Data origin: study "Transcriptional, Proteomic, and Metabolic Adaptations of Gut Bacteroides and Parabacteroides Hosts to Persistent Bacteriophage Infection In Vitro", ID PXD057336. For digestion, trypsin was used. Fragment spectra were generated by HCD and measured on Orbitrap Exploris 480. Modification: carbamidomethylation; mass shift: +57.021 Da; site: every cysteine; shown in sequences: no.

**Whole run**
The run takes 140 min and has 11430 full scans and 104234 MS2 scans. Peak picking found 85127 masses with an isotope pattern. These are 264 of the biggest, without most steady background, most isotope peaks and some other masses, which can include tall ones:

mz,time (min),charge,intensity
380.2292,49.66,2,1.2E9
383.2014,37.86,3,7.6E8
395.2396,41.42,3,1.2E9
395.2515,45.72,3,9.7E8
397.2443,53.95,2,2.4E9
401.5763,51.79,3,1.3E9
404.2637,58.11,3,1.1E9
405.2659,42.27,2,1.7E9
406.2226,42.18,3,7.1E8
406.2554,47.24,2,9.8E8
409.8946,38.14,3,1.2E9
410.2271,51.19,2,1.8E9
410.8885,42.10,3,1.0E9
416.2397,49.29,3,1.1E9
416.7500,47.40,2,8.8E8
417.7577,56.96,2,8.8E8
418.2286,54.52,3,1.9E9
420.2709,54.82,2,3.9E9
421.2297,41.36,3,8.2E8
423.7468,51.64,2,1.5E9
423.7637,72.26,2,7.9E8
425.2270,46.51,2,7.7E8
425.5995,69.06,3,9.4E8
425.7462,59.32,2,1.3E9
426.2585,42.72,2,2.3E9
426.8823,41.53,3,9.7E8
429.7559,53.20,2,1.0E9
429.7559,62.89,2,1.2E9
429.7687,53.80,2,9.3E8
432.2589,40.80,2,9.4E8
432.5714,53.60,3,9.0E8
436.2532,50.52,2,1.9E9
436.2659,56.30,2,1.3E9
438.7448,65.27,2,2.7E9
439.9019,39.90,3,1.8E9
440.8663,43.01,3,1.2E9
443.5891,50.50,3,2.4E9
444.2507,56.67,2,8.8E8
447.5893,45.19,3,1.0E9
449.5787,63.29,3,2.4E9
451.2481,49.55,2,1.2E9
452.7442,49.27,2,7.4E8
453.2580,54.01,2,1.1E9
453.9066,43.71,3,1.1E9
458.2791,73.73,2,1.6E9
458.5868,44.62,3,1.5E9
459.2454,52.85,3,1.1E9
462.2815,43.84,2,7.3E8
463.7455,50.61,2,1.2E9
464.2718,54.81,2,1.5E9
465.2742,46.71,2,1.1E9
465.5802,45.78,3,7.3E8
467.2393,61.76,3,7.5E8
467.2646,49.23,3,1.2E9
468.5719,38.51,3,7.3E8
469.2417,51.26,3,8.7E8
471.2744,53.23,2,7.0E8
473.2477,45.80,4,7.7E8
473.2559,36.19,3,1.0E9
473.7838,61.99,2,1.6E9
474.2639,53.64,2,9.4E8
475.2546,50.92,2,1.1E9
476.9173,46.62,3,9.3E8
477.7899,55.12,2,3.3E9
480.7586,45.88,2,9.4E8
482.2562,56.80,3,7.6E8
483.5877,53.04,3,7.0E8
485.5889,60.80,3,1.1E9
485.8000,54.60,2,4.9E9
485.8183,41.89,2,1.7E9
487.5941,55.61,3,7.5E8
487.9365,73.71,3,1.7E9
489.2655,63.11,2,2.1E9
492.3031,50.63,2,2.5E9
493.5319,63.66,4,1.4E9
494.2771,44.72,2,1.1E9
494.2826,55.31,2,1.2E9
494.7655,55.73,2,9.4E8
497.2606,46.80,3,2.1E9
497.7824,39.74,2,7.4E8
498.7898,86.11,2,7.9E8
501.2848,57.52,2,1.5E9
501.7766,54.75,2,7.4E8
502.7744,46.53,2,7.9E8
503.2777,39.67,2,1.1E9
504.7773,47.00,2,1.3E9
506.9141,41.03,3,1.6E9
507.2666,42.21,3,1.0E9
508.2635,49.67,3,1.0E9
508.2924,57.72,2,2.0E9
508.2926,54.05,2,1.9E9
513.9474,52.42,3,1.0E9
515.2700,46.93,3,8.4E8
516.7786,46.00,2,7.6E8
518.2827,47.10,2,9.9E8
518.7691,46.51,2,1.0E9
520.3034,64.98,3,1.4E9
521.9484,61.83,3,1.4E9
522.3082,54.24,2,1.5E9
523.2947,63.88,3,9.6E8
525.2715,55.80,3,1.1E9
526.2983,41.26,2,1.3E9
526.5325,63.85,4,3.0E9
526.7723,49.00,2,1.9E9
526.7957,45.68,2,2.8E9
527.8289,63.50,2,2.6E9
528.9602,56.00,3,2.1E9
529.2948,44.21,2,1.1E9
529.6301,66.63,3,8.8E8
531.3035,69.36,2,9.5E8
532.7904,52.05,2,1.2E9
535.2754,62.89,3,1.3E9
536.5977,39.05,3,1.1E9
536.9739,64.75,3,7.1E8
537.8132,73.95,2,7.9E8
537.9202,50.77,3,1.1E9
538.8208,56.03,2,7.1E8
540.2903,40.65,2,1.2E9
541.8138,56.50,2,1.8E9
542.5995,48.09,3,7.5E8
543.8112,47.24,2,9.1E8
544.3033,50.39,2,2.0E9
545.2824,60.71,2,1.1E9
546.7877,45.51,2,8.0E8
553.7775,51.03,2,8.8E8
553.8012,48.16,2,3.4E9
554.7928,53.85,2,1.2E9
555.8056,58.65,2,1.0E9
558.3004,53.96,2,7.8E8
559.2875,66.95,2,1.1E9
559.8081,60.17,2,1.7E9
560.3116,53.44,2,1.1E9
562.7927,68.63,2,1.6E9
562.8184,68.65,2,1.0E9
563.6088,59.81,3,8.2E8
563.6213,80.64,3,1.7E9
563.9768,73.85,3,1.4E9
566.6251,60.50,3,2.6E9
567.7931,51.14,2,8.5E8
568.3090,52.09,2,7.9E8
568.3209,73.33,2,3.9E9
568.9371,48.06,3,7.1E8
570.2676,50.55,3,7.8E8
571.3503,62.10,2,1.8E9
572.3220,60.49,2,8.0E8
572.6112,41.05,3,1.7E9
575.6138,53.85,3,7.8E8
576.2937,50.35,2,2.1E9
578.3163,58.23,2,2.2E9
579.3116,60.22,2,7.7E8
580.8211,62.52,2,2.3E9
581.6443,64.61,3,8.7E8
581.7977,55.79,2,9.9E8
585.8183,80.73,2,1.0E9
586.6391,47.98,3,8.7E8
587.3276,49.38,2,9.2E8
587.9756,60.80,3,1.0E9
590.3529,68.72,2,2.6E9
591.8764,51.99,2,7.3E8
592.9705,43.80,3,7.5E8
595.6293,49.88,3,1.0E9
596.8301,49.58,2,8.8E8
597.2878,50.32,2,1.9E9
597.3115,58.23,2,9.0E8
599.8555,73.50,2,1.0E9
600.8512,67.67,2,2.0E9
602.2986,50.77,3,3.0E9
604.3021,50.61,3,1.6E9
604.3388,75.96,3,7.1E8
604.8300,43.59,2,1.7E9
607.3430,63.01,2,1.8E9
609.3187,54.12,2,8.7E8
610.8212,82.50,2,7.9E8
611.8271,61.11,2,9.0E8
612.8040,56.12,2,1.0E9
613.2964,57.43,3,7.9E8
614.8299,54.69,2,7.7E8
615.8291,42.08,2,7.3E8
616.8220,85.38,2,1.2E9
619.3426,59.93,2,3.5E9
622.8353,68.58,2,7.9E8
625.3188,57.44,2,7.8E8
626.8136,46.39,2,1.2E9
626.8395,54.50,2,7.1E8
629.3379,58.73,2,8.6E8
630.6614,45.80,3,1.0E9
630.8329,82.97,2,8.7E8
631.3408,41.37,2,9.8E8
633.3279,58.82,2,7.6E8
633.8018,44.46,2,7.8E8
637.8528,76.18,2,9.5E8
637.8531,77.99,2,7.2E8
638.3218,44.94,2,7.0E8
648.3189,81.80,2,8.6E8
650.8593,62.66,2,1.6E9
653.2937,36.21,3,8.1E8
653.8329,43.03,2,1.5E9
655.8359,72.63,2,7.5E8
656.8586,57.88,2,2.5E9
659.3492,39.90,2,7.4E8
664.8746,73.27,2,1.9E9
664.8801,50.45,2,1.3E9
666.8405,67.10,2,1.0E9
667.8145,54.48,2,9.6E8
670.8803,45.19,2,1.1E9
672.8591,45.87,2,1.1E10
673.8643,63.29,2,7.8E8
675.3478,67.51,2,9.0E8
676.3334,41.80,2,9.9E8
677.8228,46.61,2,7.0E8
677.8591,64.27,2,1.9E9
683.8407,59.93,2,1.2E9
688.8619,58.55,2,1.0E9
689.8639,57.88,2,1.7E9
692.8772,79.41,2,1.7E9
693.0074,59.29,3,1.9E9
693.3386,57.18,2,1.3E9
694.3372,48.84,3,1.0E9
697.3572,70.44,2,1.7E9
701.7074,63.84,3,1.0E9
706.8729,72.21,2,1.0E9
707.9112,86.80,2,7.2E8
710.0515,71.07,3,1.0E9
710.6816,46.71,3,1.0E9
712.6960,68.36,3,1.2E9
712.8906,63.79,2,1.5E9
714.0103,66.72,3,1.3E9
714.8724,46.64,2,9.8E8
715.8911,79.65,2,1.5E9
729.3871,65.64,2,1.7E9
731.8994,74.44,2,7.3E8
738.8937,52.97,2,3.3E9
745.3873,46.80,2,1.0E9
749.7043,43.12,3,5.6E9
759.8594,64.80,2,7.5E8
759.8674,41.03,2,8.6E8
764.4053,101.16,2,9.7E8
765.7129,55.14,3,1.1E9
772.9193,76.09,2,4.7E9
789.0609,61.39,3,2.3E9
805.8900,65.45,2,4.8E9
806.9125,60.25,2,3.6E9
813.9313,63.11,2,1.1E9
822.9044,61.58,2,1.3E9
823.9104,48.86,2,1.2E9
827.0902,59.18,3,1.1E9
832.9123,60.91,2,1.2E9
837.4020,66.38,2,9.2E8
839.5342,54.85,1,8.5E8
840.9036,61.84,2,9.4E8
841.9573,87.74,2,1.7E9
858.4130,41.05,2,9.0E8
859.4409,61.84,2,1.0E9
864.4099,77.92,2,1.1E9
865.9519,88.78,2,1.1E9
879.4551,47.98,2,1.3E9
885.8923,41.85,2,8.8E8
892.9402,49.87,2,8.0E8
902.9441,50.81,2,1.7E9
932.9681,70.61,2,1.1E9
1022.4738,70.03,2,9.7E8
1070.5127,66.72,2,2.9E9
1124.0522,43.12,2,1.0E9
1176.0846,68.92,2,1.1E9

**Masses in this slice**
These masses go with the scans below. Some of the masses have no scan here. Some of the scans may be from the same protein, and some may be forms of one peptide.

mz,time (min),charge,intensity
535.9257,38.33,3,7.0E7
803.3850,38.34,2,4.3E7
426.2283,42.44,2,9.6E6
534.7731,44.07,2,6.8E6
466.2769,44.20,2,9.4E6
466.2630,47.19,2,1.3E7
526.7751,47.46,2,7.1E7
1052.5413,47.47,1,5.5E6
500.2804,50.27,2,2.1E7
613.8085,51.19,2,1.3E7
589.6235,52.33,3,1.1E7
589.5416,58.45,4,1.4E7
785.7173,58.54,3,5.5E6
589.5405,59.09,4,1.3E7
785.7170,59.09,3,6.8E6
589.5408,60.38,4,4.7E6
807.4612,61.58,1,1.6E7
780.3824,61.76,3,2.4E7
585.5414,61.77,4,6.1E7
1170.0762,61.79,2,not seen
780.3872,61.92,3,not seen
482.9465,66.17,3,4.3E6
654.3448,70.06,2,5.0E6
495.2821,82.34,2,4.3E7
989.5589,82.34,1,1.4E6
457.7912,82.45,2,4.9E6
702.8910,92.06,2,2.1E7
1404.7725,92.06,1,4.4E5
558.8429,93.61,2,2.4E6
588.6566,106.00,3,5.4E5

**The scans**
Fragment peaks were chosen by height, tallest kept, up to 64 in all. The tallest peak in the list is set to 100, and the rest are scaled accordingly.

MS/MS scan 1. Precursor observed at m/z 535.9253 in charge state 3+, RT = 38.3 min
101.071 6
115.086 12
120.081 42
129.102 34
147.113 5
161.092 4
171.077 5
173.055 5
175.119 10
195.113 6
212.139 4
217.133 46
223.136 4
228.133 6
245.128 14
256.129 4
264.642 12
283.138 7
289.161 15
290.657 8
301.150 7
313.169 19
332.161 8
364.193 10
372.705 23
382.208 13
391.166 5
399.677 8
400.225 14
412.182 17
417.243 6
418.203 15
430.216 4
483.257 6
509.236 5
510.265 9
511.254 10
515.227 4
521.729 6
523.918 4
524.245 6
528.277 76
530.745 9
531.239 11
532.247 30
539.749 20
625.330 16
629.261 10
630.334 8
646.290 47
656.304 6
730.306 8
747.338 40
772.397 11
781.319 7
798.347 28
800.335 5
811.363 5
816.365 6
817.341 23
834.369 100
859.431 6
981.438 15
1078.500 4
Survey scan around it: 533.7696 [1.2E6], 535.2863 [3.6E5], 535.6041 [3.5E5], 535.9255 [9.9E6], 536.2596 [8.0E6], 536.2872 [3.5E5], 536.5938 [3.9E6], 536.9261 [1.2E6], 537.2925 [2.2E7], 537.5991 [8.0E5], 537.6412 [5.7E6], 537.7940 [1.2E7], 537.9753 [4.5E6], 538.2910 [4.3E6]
Explained peaks: 834.369 is y7, 528.277 is b5, 646.290 is y5, 217.133 is int(PF-28), 120.081 is immonium F, 747.338 is y6, 532.247 is y4, 817.341 is y7-17, 539.749 is y9^2, 313.169 is b6^2, 625.330 is b6, 418.203 is y3, 289.161 is y2, 981.438 is y8, 245.128 is int(PF), 382.208 is b4-18, 264.642 is b5^2, 531.239 is y9-17^2, 772.397 is b7, 511.254 is b5-17, 175.119 is y1, 629.261 is y5-17, 510.265 is b5-18, 530.745 is y9-18^2, 730.306 is y6-17, 332.161 is int(PFS), 301.150 is b3, 283.138 is b3-18, 228.133 is int(VQ), 816.365 is y7-18, 101.071 is immonium Q, 859.431 is b8, 173.055 is b2, 1078.500 is y9, 430.216 is b8^2, 256.129 is b5-17^2
Hits:
1. GDKVQPFSTNNENR: very strong, 99%
Protein: OmpA family protein (EAJ06_11095, A0A415AQN5, Bacteroides intestinalis)

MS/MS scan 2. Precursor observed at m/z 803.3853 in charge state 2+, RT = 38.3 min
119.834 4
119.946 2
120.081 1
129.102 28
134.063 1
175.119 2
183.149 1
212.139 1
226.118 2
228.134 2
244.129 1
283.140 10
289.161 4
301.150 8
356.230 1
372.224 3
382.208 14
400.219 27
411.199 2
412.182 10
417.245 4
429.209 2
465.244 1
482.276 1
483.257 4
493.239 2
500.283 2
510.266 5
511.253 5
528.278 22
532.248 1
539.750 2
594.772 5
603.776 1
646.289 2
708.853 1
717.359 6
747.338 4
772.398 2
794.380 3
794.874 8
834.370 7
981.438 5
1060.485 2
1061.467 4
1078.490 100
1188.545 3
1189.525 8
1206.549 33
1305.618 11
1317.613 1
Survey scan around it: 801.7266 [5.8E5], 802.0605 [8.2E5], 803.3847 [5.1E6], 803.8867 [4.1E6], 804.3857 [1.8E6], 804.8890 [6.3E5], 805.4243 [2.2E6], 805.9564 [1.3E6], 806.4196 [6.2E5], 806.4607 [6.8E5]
The same neutral mass as scan 1, in a different charge state and at about the same time. Recurring here: that scan's y2, y4, y5, y6, y7, y8, y9 and y9^2.
Explained peaks: 1078.490 is y9, 1206.549 is y10, 400.219 is b4, 528.278 is b5, 382.208 is b4-18, 1305.618 is y11, 283.140 is b3-18, 301.150 is b3, 794.874 is p-17^2, 1189.525 is y10-17, 834.370 is y7, 717.359 is y12^2, 511.253 is b5-17, 510.266 is b5-18, 981.438 is y8, 594.772 is y10-18^2, 1061.467 is y9-17, 747.338 is y6, 289.161 is y2, 372.224 is a4, 794.380 is p-18^2, 500.283 is a5, 226.118 is int(QP), 646.289 is y5, 539.750 is y9^2, 1060.485 is y9-18, 228.134 is int(VQ), 175.119 is y1, 772.398 is b7, 244.129 is int(DK), 356.230 is int(KVQ), 532.248 is y4, 603.776 is y10^2, 120.081 is immonium F, 708.853 is y12-17^2, 1317.613 is b12
Hits:
1. GDKVQPFSTNNENR: very strong, 99%
Protein: OmpA family protein (EAJ06_11095, A0A415AQN5, Bacteroides intestinalis)

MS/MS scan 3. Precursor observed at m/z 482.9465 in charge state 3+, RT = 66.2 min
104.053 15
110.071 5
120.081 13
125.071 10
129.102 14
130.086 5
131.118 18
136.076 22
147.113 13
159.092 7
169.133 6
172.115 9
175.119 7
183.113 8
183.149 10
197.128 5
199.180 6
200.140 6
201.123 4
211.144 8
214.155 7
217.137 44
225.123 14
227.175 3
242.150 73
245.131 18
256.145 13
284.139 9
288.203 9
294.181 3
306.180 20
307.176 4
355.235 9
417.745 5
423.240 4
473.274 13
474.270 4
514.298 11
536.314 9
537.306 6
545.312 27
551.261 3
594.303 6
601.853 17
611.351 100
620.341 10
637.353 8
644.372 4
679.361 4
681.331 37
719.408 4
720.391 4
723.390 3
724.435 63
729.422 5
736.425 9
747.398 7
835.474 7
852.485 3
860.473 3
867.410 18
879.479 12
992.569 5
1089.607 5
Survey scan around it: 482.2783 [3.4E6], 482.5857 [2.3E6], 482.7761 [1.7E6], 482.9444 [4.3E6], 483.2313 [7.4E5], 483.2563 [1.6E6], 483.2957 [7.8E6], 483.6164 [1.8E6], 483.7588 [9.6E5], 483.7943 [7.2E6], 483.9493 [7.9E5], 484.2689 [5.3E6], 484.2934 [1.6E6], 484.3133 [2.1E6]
Explained peaks: 217.137 is a2, 545.312 is y10^2, 245.131 is b2, 601.853 is y11^2, 104.053 is immonium M, 129.102 is y1-18, 147.113 is y1, 879.479 is y8, 130.086 is y1-17, 992.569 is y9, 1089.607 is y10, 679.361 is y6, 551.261 is y5
Hits:
1. MILPISIKETSSK: very strong, 99%
Protein: Carboxypeptidase-like regulatory domain-containing protein (BILFYP9_01166, A0A6N2SLL9, Bacteroides intestinalis)

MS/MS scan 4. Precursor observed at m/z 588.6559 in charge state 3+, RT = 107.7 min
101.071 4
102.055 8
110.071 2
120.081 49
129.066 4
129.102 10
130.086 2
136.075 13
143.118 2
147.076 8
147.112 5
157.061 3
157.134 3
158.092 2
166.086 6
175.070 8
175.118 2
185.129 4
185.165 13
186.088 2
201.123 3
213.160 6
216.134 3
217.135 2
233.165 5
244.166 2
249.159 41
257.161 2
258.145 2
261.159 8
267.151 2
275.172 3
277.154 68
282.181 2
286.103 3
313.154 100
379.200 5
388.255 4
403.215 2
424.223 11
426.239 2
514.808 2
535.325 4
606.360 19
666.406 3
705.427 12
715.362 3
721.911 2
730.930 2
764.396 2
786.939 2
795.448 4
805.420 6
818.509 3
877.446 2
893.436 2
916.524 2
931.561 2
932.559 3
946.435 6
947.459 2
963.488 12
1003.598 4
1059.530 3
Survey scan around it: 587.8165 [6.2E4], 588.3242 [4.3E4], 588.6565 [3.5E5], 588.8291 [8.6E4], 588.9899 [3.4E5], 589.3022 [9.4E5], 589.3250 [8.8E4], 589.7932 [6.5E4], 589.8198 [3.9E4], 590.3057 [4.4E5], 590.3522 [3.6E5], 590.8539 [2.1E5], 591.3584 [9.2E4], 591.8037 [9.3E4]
Explained peaks: 120.081 is immonium F, 606.360 is y5, 705.427 is y6, 129.102 is y1-18, 147.076 is a2, 102.055 is immonium E, 175.070 is b2, 946.435 is b9, 147.112 is y1, 535.325 is y4, 795.448 is y14^2, 1003.598 is y9, 101.071 is immonium Q, 388.255 is y3, 275.172 is y2, 932.559 is y8, 1059.530 is b10, 286.103 is b3-18, 666.406 is y12^2, 157.061 is b2-18, 818.509 is y7, 130.086 is y1-17, 730.930 is y13^2, 258.145 is y2-17, 257.161 is y2-18, 786.939 is y14-17^2, 721.911 is y13-18^2
Hits:
1. SSEESKIANLVAFLQK: very strong, 99%
Protein: OmpA family protein (EAJ06_11095, A0A415AQN5, Bacteroides intestinalis)

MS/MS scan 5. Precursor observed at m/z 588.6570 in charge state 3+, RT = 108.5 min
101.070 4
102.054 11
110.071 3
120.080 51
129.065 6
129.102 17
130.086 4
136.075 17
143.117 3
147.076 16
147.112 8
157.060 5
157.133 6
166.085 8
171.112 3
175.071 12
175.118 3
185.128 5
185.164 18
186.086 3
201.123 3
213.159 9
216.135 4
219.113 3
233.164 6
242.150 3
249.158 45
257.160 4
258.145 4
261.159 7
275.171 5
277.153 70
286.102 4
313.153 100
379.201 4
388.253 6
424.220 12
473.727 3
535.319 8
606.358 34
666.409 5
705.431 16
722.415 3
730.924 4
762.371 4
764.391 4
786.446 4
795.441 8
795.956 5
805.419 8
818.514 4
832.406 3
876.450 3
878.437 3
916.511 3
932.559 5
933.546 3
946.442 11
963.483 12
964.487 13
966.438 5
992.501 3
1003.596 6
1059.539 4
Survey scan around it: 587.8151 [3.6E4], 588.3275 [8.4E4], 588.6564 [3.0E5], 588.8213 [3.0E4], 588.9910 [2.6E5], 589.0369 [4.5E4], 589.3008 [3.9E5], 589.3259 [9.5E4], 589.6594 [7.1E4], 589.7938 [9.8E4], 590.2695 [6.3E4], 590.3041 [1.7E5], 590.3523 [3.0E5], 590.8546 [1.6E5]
Same precursor as scan 4. Recurring here: scan 4's y5, y6, y7, y8, y9, y12^2, y13^2 and y14^2.
Explained peaks: 120.080 is immonium F, 606.358 is y5, 129.102 is y1-18, 147.076 is a2, 705.431 is y6, 175.071 is b2, 102.054 is immonium E, 946.442 is b9, 147.112 is y1, 795.441 is y14^2, 535.319 is y4, 388.253 is y3, 1003.596 is y9, 275.171 is y2, 157.060 is b2-18, 932.559 is y8, 666.409 is y12^2, 730.924 is y13^2, 286.102 is b3-18, 258.145 is y2-17, 101.070 is immonium Q, 818.514 is y7, 130.086 is y1-17, 786.446 is y14-18^2, 1059.539 is b10, 257.160 is y2-18, 832.406 is b8, 722.415 is y13-17^2, 473.727 is b9^2
Hits:
1. SSEESKIANLVAFLQK: very strong, 99%
Protein: OmpA family protein (EAJ06_11095, A0A415AQN5, Bacteroides intestinalis)

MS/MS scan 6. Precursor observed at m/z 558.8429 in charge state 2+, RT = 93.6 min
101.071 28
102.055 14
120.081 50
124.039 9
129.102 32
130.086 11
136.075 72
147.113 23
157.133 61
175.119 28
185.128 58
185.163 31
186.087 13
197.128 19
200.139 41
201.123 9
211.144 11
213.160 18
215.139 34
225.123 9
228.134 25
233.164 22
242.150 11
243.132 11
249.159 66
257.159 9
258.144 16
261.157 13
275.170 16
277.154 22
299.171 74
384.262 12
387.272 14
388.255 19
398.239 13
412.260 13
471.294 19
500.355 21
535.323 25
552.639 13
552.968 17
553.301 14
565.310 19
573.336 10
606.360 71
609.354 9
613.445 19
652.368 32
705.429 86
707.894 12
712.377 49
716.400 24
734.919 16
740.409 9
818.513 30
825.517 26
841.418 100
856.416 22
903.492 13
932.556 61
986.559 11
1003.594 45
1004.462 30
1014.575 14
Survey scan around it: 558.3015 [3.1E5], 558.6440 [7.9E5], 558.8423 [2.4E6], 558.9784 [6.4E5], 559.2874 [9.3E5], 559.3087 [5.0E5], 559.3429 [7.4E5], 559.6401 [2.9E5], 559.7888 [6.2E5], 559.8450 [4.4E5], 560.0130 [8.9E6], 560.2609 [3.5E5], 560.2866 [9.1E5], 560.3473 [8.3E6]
Against scan 4, this peptide measures about 647.27 Da lighter. The peaks in common include that scan's y2, y3, y4, y5, y6, y7, y8 and y9.
Explained peaks: 705.429 is y6, 299.171 is b3, 606.360 is y5, 932.556 is y8, 157.133 is a2, 185.128 is b2, 120.081 is immonium F, 1003.594 is y9, 129.102 is y1-18, 818.513 is y7, 101.071 is immonium Q, 535.323 is y4, 147.113 is y1, 388.255 is y3, 258.144 is y2-17, 275.170 is y2, 398.239 is int(ANLV), 986.559 is y9-17, 130.086 is y1-17, 257.159 is y2-18
Hits:
1. IANLVAFLQK: very strong, 99%
Protein: OmpA family protein (EAJ06_11095, A0A415AQN5, Bacteroides intestinalis)

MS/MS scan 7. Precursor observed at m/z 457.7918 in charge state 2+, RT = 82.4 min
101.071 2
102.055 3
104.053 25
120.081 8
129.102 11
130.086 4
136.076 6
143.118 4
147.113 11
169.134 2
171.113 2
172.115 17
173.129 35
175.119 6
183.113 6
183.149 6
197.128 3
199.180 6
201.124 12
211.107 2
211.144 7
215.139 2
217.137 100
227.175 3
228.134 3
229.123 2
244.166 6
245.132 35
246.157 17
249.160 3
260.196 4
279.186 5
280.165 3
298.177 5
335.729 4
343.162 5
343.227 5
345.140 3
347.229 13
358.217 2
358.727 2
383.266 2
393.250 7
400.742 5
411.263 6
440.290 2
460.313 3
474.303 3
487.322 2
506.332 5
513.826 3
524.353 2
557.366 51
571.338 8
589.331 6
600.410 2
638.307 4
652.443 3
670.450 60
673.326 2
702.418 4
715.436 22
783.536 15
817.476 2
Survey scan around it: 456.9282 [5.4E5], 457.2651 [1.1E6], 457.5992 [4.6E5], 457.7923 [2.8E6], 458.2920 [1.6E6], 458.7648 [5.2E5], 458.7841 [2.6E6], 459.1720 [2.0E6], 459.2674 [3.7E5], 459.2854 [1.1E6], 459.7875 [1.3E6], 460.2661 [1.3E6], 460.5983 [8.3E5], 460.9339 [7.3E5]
Against scan 3, the neutral mass is about 532.25 Da lighter. Shared peaks include that scan's b2 and y1. Moved by the same mass, divided by the ion's charge: that scan's y8 to 347.229 (y3 here), y9 to 460.313 (y4 here), y10 to 557.366 (y5 here), y10^2 to 279.186 (y5^2 here), y11^2 to 335.729 (y6^2 here).
Explained peaks: 217.137 is a2, 670.450 is y6, 557.366 is y5, 245.132 is b2, 173.129 is int(IS-28), 104.053 is immonium M, 783.536 is y7, 347.229 is y3, 201.124 is int(IS), 129.102 is y1-18, 147.113 is y1, 211.144 is int(LP), 183.113 is int(IS-18), 183.149 is int(LP-28), 199.180 is int(IL-28), 411.263 is int(LPIS), 279.186 is y5^2, 298.177 is int(PIS), 260.196 is y2, 335.729 is y6^2, 130.086 is y1-17, 280.165 is int(PIS-18), 227.175 is int(IL), 652.443 is y6-18, 460.313 is y4, 358.217 is b3, 383.266 is y7-18^2
Hits:
1. MILPISIK: very strong, 99%
Protein: Carboxypeptidase-like regulatory domain-containing protein (BILFYP9_01166, A0A6N2SLL9, Bacteroides intestinalis)

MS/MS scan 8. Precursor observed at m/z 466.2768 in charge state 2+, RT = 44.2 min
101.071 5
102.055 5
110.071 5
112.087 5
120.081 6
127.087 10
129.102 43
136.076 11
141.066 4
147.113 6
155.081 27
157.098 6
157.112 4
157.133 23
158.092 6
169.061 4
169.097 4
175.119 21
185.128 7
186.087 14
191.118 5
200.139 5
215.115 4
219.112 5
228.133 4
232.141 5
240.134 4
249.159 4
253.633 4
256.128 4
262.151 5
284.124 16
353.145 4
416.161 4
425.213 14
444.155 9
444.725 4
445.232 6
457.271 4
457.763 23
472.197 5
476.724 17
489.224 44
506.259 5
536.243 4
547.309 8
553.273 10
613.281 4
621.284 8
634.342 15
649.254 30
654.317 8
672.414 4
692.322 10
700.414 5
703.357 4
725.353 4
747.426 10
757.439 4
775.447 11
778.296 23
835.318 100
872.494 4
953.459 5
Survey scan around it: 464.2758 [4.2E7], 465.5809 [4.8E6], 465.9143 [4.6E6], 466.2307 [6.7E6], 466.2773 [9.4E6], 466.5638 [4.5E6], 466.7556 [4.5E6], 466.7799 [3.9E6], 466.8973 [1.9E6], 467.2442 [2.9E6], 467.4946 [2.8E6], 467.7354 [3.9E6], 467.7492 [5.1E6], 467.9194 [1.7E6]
Explained peaks: 457.763 is p-17^2, 175.119 is y1, 775.447 is y7, 120.081 is immonium F, 158.092 is y1-17, 700.414 is b6, 112.087 is immonium R-17, 232.141 is y2, 757.439 is b7, 215.115 is y2-17, 457.271 is p-18^2
Hits:
1. RFVSPIGR: strong, 90%
Protein: Carboxypeptidase-like regulatory domain-containing protein (BILFYP9_01166, A0A6N2SLL9, Bacteroides intestinalis)
Likely interfering peptide: AIEKDLATQYSR (3+), giving 185.128 is b2, 262.151 is y2, 425.213 is y3, 553.273 is y4, 654.317 is y5, 725.353 is y6

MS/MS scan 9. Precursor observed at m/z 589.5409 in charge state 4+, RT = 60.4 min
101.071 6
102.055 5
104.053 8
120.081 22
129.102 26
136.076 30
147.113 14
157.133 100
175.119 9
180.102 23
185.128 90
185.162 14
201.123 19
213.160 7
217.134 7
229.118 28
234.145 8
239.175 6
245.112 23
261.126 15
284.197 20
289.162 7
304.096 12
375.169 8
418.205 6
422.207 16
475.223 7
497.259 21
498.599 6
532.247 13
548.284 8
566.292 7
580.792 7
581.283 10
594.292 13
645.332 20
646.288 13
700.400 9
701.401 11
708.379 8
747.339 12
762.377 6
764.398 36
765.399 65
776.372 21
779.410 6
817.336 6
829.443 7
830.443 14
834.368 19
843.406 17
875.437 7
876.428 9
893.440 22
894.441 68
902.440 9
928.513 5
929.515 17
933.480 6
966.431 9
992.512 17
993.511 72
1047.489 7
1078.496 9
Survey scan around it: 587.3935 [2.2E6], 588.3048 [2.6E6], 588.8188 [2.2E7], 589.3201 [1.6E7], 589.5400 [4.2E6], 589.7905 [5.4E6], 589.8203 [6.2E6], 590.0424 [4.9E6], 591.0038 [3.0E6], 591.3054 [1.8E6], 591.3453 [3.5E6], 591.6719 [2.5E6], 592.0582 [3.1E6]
Against scan 2, this peptide measures about 749.38 Da heavier. Shared peaks include that scan's y1, y2, y4, y5, y6, y7 and y9.
Explained peaks: 120.081 is immonium F, 834.368 is y7, 261.126 is b2, 646.288 is y5, 532.247 is y4, 747.339 is y6, 175.119 is y1, 1078.496 is y9, 104.053 is immonium M, 289.162 is y2, 566.292 is b10-18^2, 475.223 is b4, 418.205 is y3, 817.336 is y7-17, 101.071 is immonium Q, 102.055 is immonium E
Hits:
1. IM[Oxidation]VDFKGDKVQPFSTNNENR: strong, 90%
Protein: OmpA family protein (EAJ06_11095, A0A415AQN5, Bacteroides intestinalis)
Likely interfering peptide: AIVEGINM[Oxidation]VSK (2+), giving 147.113 is y1, 185.128 is b2, 234.145 is y2, 284.197 is b3, 594.292 is y5, 764.398 is y7, 893.440 is y8, 992.512 is y9

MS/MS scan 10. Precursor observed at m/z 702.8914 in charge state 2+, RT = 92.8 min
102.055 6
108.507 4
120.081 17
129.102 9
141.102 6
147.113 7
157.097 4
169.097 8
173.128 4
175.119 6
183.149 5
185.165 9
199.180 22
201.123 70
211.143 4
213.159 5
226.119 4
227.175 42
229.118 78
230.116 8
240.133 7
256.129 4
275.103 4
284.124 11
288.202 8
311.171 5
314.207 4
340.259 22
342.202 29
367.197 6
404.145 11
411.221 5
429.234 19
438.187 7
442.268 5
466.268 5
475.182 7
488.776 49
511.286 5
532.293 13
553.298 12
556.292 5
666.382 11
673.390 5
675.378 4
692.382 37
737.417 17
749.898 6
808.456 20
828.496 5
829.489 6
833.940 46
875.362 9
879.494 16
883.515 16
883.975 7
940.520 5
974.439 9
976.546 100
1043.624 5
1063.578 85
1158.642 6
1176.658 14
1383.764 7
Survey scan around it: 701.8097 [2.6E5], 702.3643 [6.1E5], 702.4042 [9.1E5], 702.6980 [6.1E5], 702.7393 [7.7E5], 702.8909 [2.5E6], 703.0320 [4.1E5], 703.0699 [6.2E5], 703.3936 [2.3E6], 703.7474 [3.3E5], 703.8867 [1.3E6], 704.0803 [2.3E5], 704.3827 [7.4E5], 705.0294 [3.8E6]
Explained peaks: 976.546 is y10, 1063.578 is y11, 229.118 is b2, 201.123 is a2, 488.776 is y10^2, 342.202 is b3, 808.456 is y8, 429.234 is b4, 737.417 is y7, 879.494 is y9, 1176.658 is y12, 532.293 is y11^2, 553.298 is y5, 666.382 is y6, 129.102 is y1-18, 169.097 is int(PA), 240.133 is int(PAA), 147.113 is y1, 367.197 is y3, 1158.642 is y12-18, 141.102 is int(PA-28), 511.286 is int(PAAALS), 411.221 is b4-18, 466.268 is y4, 311.171 is int(PAAA), 256.129 is int(SPA), 157.097 is int(VG), 314.207 is a3
Hits:
1. DLISPAAALSVGYK: very strong, 99%
Protein: OmpA family protein (EAJ06_11095, A0A415AQN5, Bacteroides intestinalis)
Likely interfering peptide: LLLVPADPQDSKNAILEIR (3+), giving 175.119 is y1, 227.175 is b2, 288.202 is y2, 340.259 is b3, 828.496 is y7, 1043.624 is y9, 1383.764 is y12

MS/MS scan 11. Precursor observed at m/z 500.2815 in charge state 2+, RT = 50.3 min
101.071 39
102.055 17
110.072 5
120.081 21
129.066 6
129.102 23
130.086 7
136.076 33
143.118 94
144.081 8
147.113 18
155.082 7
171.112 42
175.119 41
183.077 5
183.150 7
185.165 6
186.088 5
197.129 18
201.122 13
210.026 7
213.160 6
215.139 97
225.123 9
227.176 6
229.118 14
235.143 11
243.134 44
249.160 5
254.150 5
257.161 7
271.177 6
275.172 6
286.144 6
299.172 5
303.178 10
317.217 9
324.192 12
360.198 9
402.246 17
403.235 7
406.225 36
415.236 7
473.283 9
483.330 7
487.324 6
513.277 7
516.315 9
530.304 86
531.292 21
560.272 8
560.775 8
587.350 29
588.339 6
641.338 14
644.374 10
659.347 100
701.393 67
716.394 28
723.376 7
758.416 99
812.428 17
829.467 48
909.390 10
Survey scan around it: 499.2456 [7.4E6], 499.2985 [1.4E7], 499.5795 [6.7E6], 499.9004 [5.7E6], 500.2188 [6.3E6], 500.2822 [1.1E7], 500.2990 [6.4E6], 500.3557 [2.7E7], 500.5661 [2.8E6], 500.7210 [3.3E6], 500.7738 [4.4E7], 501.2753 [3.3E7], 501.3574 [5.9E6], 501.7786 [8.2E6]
Explained peaks: 143.118 is a2, 701.393 is y6, 171.112 is b2, 175.119 is y1, 101.071 is immonium Q, 406.225 is y7-18^2, 531.292 is y4, 102.055 is immonium E, 812.428 is y7-17, 402.246 is y3, 644.374 is y5, 303.178 is y2, 415.236 is y7^2, 513.277 is y4-18, 271.177 is a3, 299.172 is b3
Hits:
1. GLQGIEVQR: weak, 40%
2. GLQGLEVQR: weak, 40%
3. GIQGLEVQR: very weak, 15%
The I/L forms fit the peaks equally well.
Protein: Carboxypeptidase-like regulatory domain-containing protein (BILFYP9_01166, A0A6N2SLL9, Bacteroides intestinalis)
Likely interfering peptide: EIVEGLNAR (2+), giving 243.134 is b2, 360.198 is y3, 473.283 is y4, 530.304 is y5, 659.347 is y6, 758.416 is y7

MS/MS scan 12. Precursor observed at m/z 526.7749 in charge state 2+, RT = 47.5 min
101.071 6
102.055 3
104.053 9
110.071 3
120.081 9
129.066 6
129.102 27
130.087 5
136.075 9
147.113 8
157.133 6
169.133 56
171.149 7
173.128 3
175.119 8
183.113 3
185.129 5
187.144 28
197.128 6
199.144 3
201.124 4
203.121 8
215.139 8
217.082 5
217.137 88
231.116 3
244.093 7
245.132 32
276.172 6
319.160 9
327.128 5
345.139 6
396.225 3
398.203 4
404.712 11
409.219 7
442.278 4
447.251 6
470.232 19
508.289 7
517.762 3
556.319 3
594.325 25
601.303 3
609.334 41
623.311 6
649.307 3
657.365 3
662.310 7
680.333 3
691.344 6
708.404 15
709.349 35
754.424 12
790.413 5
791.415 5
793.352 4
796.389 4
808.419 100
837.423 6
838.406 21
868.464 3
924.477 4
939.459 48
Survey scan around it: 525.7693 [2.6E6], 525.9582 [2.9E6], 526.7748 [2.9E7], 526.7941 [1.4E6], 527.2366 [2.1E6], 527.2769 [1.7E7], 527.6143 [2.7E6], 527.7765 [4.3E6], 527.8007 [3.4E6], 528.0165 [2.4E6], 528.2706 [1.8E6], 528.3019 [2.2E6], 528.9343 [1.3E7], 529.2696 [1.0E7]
Explained peaks: 808.419 is y7, 217.137 is a2, 939.459 is y8, 709.349 is y6, 245.132 is b2, 129.102 is y1-18, 594.325 is y5, 470.232 is y8^2, 404.712 is y7^2, 120.081 is immonium F, 104.053 is immonium M, 319.160 is y3, 203.121 is int(MV-28), 147.113 is y1, 691.344 is y6-18, 447.251 is y4, 276.172 is int(FK), 791.415 is b7, 130.087 is y1-17, 790.413 is y7-18, 231.116 is int(MV)
Hits:
1. IMVDFKGDK: very strong, 99%
Protein: OmpA family protein (EAJ06_11095, A0A415AQN5, Bacteroides intestinalis)
Likely interfering peptide: AGDTVTVAYR (2+), giving 129.066 is b2, 175.119 is y1, 244.093 is b3, 345.139 is b4, 409.219 is y3, 508.289 is y4, 609.334 is y5, 708.404 is y6, 924.477 is y8

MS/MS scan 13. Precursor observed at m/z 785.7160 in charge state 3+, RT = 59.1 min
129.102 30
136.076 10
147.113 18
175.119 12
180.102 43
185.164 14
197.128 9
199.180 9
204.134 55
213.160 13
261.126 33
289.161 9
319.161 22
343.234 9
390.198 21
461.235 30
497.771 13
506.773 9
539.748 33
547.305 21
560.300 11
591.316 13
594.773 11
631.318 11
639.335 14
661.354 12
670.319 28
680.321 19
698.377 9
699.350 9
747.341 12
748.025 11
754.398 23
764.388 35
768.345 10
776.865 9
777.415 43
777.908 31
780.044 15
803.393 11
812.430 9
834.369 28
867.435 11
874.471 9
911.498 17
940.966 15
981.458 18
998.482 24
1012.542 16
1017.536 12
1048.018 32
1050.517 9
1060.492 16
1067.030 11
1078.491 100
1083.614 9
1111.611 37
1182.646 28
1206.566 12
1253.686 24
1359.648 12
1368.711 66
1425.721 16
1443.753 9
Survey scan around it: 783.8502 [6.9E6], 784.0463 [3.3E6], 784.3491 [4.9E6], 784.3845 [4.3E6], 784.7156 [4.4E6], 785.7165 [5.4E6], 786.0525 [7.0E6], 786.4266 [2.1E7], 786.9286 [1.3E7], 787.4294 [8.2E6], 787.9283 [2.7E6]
Same neutral mass as scan 9, in a different charge state. The peaks in common include that scan's b2, y1, y2, y6, y7 and y9.
Explained peaks: 1078.491 is y9, 764.388 is p-64^3, 539.748 is y9^2, 261.126 is b2, 1048.018 is y18^2, 834.369 is y7, 998.482 is y17^2, 981.458 is y8, 1060.492 is y9-18, 780.044 is p-17^3, 940.966 is y16^2, 639.335 is b11^2, 747.341 is y6, 1206.566 is y10, 175.119 is y1, 803.393 is y14^2, 594.773 is y10-18^2, 748.025 is y19^3, 867.435 is y15^2, 289.161 is y2, 1050.517 is b9, 197.128 is b2-64
Hits:
1. IM[Oxidation]VDFKGDKVQPFSTNNENR: very strong, 99%
Protein: OmpA family protein (EAJ06_11095, A0A415AQN5, Bacteroides intestinalis)
Likely interfering peptide: RDALLENVTVAADGK (2+), giving 147.113 is y1, 204.134 is y2, 319.161 is y3, 390.198 is y4, 461.235 is y5, 661.354 is y7, 812.430 is b7, 911.498 is b8, 1012.542 is b9, 1111.611 is b10, 1182.646 is b11, 1253.686 is b12, 1368.711 is b13

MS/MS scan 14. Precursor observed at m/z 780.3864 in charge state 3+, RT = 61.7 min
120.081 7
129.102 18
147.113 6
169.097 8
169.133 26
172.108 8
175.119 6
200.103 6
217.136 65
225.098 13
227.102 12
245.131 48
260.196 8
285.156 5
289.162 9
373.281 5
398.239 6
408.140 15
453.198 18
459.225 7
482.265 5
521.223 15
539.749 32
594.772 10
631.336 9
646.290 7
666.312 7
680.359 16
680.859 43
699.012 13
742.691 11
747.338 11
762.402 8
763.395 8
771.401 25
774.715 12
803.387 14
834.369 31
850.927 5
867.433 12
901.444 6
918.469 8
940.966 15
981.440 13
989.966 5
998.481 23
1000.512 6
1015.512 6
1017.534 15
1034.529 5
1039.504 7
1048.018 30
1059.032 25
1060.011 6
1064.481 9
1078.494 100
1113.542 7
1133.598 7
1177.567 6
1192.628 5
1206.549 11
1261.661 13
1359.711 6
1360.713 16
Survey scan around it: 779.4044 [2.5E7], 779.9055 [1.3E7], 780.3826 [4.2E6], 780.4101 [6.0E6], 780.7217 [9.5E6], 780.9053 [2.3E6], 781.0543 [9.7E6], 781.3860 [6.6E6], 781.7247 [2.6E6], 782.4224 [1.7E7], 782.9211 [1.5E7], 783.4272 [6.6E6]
Against scan 13, this peptide measures about 15.99 Da lighter. Shared peaks include scan 13's y9, y9^2, y10, y14^2, y15^2, y16^2, y17^2 and y18^2. Shifted by that mass, divided by the ion's charge: scan 13's b2 to 245.131, b9 to 1034.529, b11^2 to 631.336, y19^3 to 742.691.
Explained peaks: 1078.494 is y9, 217.136 is a2, 245.131 is b2, 539.749 is y9^2, 834.369 is y7, 1048.018 is y18^2, 998.481 is y17^2, 940.966 is y16^2, 803.387 is y14^2, 699.012 is y18^3, 981.440 is y8, 1261.661 is b11, 867.433 is y15^2, 774.715 is p-17^3, 747.338 is y6, 1206.549 is y10, 742.691 is y19^3, 594.772 is y10-18^2, 631.336 is b11^2, 289.162 is y2, 1113.542 is y19^2, 1133.598 is b10, 646.290 is y5, 1039.504 is y18-17^2, 459.225 is b4, 120.081 is immonium F, 175.119 is y1, 989.966 is y17-17^2, 1034.529 is b9
Hits:
1. IMVDFKGDKVQPFSTNNENR: very strong, 99%
Protein: OmpA family protein (EAJ06_11095, A0A415AQN5, Bacteroides intestinalis)

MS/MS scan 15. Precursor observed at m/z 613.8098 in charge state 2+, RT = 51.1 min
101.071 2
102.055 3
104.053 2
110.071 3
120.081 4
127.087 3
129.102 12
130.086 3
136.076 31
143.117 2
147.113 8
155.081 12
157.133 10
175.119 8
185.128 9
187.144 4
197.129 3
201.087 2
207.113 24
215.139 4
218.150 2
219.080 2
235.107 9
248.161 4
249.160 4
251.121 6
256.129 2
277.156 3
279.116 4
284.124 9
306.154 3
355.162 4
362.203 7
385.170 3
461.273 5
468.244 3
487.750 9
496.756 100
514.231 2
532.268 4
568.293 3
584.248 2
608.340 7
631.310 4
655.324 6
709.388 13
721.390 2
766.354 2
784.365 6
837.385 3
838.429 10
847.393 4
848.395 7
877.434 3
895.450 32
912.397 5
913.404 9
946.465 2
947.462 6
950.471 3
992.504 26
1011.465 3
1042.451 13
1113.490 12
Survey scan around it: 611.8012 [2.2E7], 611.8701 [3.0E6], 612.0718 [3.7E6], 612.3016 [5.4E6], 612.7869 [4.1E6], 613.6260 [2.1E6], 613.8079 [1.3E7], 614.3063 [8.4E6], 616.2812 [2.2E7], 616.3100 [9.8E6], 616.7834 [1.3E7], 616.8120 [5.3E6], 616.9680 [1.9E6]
Explained peaks: 496.756 is y9^2, 895.450 is y8, 136.076 is immonium Y, 992.504 is y9, 207.113 is a2, 709.388 is y6, 155.081 is int(PG), 129.102 is y1-18, 838.429 is y7, 235.107 is b2, 284.124 is int(PGE), 487.750 is y9-18^2, 147.113 is y1, 362.203 is y3, 608.340 is y5, 461.273 is y4, 355.162 is int(APGE), 847.393 is b8-18, 631.310 is int(PGETFV), 248.161 is y2, 120.081 is immonium F, 102.055 is immonium E, 130.086 is y1-17, 385.170 is int(PGET), 127.087 is int(PG-28), 877.434 is y8-18
Hits:
1. YAPGETFVNTK: strong, 90%
Protein: Carboxypeptidase-like regulatory domain-containing protein (BILFYP9_01166, A0A6N2SLL9, Bacteroides intestinalis)
Likely interfering peptide: IAEEESYVMR (2+), giving 175.119 is y1, 185.128 is b2, 568.293 is y4, 655.324 is y5, 784.365 is y6, 913.404 is y7, 1042.451 is y8, 1113.490 is y9

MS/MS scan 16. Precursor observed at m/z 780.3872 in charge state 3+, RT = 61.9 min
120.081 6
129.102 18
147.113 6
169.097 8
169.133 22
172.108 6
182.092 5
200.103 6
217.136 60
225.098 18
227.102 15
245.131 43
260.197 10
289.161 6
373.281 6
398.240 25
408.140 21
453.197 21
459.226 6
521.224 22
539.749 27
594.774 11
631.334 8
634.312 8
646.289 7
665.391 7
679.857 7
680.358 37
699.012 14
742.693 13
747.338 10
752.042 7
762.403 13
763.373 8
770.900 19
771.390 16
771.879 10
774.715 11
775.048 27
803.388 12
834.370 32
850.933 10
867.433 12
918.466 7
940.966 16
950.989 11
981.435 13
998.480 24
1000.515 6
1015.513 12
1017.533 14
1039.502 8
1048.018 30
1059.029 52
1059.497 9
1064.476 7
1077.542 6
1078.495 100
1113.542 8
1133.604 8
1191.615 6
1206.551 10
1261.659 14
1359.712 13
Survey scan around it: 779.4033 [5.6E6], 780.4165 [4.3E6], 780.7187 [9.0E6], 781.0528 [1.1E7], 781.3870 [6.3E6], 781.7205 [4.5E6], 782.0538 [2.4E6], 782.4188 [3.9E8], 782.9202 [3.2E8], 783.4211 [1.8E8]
The same precursor as scan 14 and at about the same time. The peaks in common include that scan's y14^2, y15^2, y16^2, y17^2, y18^2, y18^3, y19^2 and y19^3.
Explained peaks: 1078.495 is y9, 217.136 is a2, 245.131 is b2, 834.370 is y7, 1048.018 is y18^2, 539.749 is y9^2, 775.048 is p-17^3+i, 998.480 is y17^2, 940.966 is y16^2, 699.012 is y18^3, 1261.659 is b11, 981.435 is y8, 742.693 is y19^3, 867.433 is y15^2, 803.388 is y14^2, 774.715 is p-17^3, 594.774 is y10-18^2, 1206.551 is y10, 747.338 is y6, 631.334 is b11^2, 1039.502 is y18-17^2, 1133.604 is b10, 1113.542 is y19^2, 679.857 is b12^2, 646.289 is y5, 459.226 is b4, 120.081 is immonium F, 289.161 is y2
Hits:
1. IMVDFKGDKVQPFSTNNENR: very strong, 99%
Protein: OmpA family protein (EAJ06_11095, A0A415AQN5, Bacteroides intestinalis)

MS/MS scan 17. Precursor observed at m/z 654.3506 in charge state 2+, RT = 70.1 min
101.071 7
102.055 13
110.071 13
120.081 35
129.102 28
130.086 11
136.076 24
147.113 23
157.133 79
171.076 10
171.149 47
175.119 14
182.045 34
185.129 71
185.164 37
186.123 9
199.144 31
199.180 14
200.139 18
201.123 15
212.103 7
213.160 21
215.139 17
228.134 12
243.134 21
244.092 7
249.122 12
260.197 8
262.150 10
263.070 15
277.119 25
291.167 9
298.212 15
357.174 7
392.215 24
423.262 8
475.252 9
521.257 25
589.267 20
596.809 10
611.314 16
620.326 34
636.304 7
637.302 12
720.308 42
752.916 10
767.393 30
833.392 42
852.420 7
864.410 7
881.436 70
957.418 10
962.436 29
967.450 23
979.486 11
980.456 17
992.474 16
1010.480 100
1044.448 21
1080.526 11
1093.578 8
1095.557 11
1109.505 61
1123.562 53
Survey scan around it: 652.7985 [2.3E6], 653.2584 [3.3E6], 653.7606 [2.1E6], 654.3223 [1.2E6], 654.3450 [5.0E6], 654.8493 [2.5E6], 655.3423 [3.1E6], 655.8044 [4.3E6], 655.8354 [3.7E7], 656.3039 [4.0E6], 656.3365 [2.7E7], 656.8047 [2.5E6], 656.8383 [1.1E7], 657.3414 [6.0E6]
Explained peaks: 1010.480 is y9, 157.133 is a2, 185.129 is b2, 881.436 is y8, 1123.562 is y10, 120.081 is immonium F, 620.326 is y6, 767.393 is y7, 129.102 is y1-18, 521.257 is y5, 392.215 is y4, 147.113 is y1, 243.134 is int(IE), 215.139 is int(IE-28), 992.474 is y9-18, 298.212 is b3, 102.055 is immonium E, 130.086 is y1-17, 291.167 is y3, 864.410 is y8-17, 357.174 is int(IEN), 244.092 is int(EN)
Hits:
1. ALIENFVETGSK: strong, 90%
Protein: Carboxypeptidase-like regulatory domain-containing protein (BILFYP9_01166, A0A6N2SLL9, Bacteroides intestinalis)
Likely interfering peptide: VVFEIMNEGNR (2+), giving 175.119 is y1, 199.144 is b2, 475.252 is b4, 589.267 is y5, 720.308 is y6, 833.392 is y7, 962.436 is y8, 1109.505 is y9

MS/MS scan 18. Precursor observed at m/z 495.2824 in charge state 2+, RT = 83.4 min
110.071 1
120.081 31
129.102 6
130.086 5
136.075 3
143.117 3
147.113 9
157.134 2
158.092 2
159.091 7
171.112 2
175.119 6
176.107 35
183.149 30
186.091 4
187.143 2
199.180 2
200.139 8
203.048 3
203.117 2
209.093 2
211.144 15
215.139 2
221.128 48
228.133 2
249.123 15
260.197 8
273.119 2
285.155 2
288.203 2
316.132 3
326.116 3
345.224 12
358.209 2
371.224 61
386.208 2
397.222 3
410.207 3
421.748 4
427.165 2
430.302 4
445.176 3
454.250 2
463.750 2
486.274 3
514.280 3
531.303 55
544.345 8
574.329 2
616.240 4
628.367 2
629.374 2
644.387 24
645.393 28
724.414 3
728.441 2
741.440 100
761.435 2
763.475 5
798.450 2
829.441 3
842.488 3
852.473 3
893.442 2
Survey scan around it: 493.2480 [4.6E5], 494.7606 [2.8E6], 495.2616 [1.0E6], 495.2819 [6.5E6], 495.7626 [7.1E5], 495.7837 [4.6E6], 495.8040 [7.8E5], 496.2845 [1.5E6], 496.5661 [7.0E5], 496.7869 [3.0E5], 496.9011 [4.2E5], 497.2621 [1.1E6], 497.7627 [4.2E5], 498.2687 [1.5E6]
Explained peaks: 741.440 is y6, 371.224 is y6^2, 531.303 is y4, 221.128 is a2, 120.081 is immonium F, 183.149 is int(PL-28), 644.387 is y5, 249.123 is b2, 211.144 is int(PL), 345.224 is y3, 159.091 is immonium W, 175.119 is y1, 421.748 is y7^2, 486.274 is p-18^2, 143.117 is int(GI-28), 724.414 is y6-17, 514.280 is y4-17, 842.488 is y7, 397.222 is int(PLW), 288.203 is y2, 171.112 is int(GI), 158.092 is y1-17
Hits:
1. FTPLWGIR: very strong, 99%
Protein: OmpA family protein (EAJ06_11095, A0A415AQN5, Bacteroides intestinalis)

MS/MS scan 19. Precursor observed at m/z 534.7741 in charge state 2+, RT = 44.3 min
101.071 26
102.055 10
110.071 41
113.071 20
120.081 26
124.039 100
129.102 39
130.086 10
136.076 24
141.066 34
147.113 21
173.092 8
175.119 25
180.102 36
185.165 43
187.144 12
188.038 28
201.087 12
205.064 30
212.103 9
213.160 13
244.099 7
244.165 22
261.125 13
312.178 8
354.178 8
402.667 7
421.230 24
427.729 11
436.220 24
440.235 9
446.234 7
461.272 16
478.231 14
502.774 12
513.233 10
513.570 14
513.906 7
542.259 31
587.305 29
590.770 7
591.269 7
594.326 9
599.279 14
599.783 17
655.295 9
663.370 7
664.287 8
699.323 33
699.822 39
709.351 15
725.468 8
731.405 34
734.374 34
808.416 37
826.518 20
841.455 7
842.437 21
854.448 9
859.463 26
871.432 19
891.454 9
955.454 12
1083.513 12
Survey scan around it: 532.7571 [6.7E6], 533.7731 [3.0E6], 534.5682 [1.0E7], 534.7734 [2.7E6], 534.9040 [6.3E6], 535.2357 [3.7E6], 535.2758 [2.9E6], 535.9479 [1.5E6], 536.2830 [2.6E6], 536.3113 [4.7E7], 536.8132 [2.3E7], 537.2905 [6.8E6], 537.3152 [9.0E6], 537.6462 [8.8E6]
Relative to scan 12, the neutral mass is about 16.00 Da heavier. The peaks in common include scan 12's y1, y5, y6 and y7. Moved by the same mass, divided by the ion's charge: that scan's b2 to 261.125, y8 to 955.454, y8^2 to 478.231.
Explained peaks: 129.102 is y1-18, 808.416 is y7, 120.081 is immonium F, 147.113 is y1, 709.351 is y6, 478.231 is y8^2, 261.125 is b2, 502.774 is p-64^2, 955.454 is y8, 130.086 is y1-17, 594.326 is y5, 891.454 is y8-64, 446.234 is y8-64^2
Hits:
1. IM[Oxidation]VDFKGDK: strong, 90%
Protein: OmpA family protein (EAJ06_11095, A0A415AQN5, Bacteroides intestinalis)
Likely interfering peptide: GM[Oxidation]AENPDHFFQHR (3+), giving 175.119 is y1, 205.064 is b2, 312.178 is y2, 440.235 is y3, 587.305 is y4, 734.374 is y5, 871.432 is y6, 1083.513 is y8

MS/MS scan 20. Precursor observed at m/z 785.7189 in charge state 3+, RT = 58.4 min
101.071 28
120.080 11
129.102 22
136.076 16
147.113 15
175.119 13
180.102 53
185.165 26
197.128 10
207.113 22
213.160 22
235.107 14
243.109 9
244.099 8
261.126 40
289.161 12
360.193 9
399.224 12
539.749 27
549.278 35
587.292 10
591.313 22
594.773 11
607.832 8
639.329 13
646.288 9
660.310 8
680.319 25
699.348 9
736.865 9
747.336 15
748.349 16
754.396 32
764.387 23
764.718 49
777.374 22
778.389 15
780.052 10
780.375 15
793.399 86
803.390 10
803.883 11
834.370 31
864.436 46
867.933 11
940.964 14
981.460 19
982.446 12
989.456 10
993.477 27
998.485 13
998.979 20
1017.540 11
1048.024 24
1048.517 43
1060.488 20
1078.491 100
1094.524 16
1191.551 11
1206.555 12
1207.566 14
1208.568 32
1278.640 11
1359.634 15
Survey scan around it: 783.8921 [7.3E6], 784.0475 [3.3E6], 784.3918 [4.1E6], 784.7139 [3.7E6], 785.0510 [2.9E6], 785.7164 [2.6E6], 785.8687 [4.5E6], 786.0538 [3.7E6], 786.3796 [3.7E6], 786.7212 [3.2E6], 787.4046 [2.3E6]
Same neutral mass as scan 9, at another charge, but 2 min earlier. Shared peaks include that scan's b2, y1, y2, y5, y6, y7 and y9.
Explained peaks: 1078.491 is y9, 764.718 is p-64^3+i, 1048.517 is y18^2+i, 261.126 is b2, 834.370 is y7, 101.071 is immonium Q, 539.749 is y9^2, 1048.024 is y18^2, 764.387 is p-64^3, 1060.488 is y9-18, 998.979 is y17^2+i, 747.336 is y6, 1207.566 is y10+i, 940.964 is y16^2, 175.119 is y1, 998.485 is y17^2, 639.329 is b11^2, 1206.555 is y10, 289.161 is y2, 594.773 is y10-18^2, 120.080 is immonium F, 197.128 is b2-64, 780.052 is p-17^3, 803.390 is y14^2, 646.288 is y5, 360.193 is b3
Hits:
1. IM[Oxidation]VDFKGDKVQPFSTNNENR: very strong, 99%
Protein: OmpA family protein (EAJ06_11095, A0A415AQN5, Bacteroides intestinalis)
Likely interfering peptide: AYQNTEAPFPNYR (2+), giving 235.107 is b2, 549.278 is y4, 793.399 is y6, 864.436 is y7, 993.477 is y8, 1094.524 is y9, 1208.568 is y10

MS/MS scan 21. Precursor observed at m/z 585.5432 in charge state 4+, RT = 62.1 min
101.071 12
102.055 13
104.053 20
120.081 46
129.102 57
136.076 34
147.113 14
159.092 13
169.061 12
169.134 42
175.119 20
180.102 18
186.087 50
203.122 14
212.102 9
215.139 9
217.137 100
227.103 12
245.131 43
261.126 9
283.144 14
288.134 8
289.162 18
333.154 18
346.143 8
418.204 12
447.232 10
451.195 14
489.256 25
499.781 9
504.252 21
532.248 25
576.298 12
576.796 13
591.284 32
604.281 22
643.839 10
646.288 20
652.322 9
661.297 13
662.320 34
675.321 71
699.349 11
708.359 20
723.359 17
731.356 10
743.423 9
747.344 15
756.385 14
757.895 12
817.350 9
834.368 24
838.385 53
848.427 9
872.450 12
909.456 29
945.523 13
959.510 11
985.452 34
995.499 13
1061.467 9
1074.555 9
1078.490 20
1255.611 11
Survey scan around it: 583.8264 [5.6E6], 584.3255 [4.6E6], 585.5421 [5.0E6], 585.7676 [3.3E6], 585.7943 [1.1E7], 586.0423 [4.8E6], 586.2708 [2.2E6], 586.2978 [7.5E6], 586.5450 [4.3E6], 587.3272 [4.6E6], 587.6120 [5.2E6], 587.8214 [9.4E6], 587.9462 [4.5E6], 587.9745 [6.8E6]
The same neutral mass as scan 16, in a different charge state and at about the same time. Recurring here: scan 16's b2, y2, y5, y6, y7 and y9.
Explained peaks: 217.137 is a2, 120.081 is immonium F, 245.131 is b2, 532.248 is y4, 834.368 is y7, 175.119 is y1, 104.053 is immonium M, 646.288 is y5, 1078.490 is y9, 708.359 is y12-18^2, 289.162 is y2, 747.344 is y6, 661.297 is int(PFSTNN), 102.055 is immonium E, 418.204 is y3, 101.071 is immonium Q, 817.350 is y7-17, 1061.467 is y9-17, 346.143 is int(MVD)
Hits:
1. IMVDFKGDKVQPFSTNNENR: strong, 90%
Protein: OmpA family protein (EAJ06_11095, A0A415AQN5, Bacteroides intestinalis)
Likely interfering peptide: ANFYADGAWR (2+), giving 186.087 is b2, 333.154 is b3, 489.256 is y4, 604.281 is y5, 675.321 is y6, 838.385 is y7, 985.452 is y8

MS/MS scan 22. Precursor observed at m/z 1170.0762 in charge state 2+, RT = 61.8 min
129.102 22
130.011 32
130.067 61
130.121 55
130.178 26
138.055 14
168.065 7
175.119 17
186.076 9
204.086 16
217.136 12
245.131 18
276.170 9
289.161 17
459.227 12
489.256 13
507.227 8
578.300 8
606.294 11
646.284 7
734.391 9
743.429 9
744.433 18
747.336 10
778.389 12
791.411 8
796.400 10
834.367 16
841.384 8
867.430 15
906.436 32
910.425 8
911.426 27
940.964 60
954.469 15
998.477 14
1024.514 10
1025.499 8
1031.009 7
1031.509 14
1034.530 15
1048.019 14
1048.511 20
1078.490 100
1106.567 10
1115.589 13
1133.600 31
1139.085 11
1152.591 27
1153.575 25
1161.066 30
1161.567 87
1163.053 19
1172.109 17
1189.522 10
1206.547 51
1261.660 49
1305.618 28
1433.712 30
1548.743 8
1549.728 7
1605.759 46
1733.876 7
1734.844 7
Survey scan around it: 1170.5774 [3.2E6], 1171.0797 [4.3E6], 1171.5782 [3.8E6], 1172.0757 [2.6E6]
The same neutral mass as scan 14, in a different charge state and at about the same time. Recurring here: that scan's y6, y7, y9, y10, y15^2, y16^2, y17^2 and y18^2.
Explained peaks: 1078.490 is y9, 1161.567 is p-17^2, 940.964 is y16^2, 1206.547 is y10, 1261.660 is b11, 1605.759 is y14, 906.436 is b8, 1133.600 is b10, 1161.066 is p-18^2, 1433.712 is y12, 1305.618 is y11, 245.131 is b2, 175.119 is y1, 289.161 is y2, 834.367 is y7, 867.430 is y15^2, 1034.530 is b9, 998.477 is y17^2, 1048.019 is y18^2, 1115.589 is b10-18, 217.136 is a2, 459.227 is b4, 606.294 is b5, 1189.522 is y10-17, 747.336 is y6, 734.391 is b6, 276.170 is int(FK), 578.300 is a5, 791.411 is b7, 1548.743 is y13, 646.284 is y5
Hits:
1. IMVDFKGDKVQPFSTNNENR: very strong, 99%
Protein: OmpA family protein (EAJ06_11095, A0A415AQN5, Bacteroides intestinalis)

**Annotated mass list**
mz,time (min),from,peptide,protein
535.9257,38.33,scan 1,GDKVQPFSTNNENR,OmpA family protein (A0A415AQN5)
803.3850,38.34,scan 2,GDKVQPFSTNNENR,OmpA family protein (A0A415AQN5)
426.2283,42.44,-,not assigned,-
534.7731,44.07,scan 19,IM[Oxidation]VDFKGDK,OmpA family protein (A0A415AQN5)
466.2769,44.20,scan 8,RFVSPIGR,Carboxypeptidase-like regulatory domain-containing protein (A0A6N2SLL9)
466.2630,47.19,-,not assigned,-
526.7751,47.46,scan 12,IMVDFKGDK,OmpA family protein (A0A415AQN5)
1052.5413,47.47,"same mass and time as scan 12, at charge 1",IMVDFKGDK,OmpA family protein (A0A415AQN5)
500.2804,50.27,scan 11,GLQGIEVQR (I or L uncertain),Carboxypeptidase-like regulatory domain-containing protein (A0A6N2SLL9)
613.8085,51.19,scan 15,YAPGETFVNTK,Carboxypeptidase-like regulatory domain-containing protein (A0A6N2SLL9)
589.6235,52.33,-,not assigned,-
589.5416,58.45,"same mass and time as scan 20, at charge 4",IM[Oxidation]VDFKGDKVQPFSTNNENR,OmpA family protein (A0A415AQN5)
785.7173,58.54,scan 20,IM[Oxidation]VDFKGDKVQPFSTNNENR,OmpA family protein (A0A415AQN5)
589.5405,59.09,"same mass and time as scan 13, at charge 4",IM[Oxidation]VDFKGDKVQPFSTNNENR,OmpA family protein (A0A415AQN5)
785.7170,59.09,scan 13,IM[Oxidation]VDFKGDKVQPFSTNNENR,OmpA family protein (A0A415AQN5)
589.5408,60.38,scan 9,IM[Oxidation]VDFKGDKVQPFSTNNENR,OmpA family protein (A0A415AQN5)
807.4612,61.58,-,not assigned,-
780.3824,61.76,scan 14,IMVDFKGDKVQPFSTNNENR,OmpA family protein (A0A415AQN5)
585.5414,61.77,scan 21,IMVDFKGDKVQPFSTNNENR,OmpA family protein (A0A415AQN5)
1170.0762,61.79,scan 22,IMVDFKGDKVQPFSTNNENR,OmpA family protein (A0A415AQN5)
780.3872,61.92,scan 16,IMVDFKGDKVQPFSTNNENR,OmpA family protein (A0A415AQN5)
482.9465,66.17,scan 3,MILPISIKETSSK,Carboxypeptidase-like regulatory domain-containing protein (A0A6N2SLL9)
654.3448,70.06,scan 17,ALIENFVETGSK,Carboxypeptidase-like regulatory domain-containing protein (A0A6N2SLL9)
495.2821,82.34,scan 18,FTPLWGIR,OmpA family protein (A0A415AQN5)
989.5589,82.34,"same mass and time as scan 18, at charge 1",FTPLWGIR,OmpA family protein (A0A415AQN5)
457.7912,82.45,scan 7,MILPISIK,Carboxypeptidase-like regulatory domain-containing protein (A0A6N2SLL9)
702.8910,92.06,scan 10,DLISPAAALSVGYK,OmpA family protein (A0A415AQN5)
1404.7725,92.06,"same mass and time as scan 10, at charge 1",DLISPAAALSVGYK,OmpA family protein (A0A415AQN5)
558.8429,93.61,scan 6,IANLVAFLQK,OmpA family protein (A0A415AQN5)
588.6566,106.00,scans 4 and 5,SSEESKIANLVAFLQK,OmpA family protein (A0A415AQN5)

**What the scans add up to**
- Scans 1, 2, 4, 5, 6, 9, 10, 12, 13, 14, 16, 18, 19, 20, 21 and 22: 7 peptides of OmpA family protein (EAJ06_11095, A0A415AQN5, Bacteroides intestinalis). These scans cover residues 61-82, 284-299 and 346-365 of its 372 residues.
- Scans 3, 7, 8, 11, 15 and 17: 6 peptides of Carboxypeptidase-like regulatory domain-containing protein (BILFYP9_01166, A0A6N2SLL9, Bacteroides intestinalis). These scans cover residues 199-211, 267-274, 373-381, 455-466 and 650-660 of its 873 residues.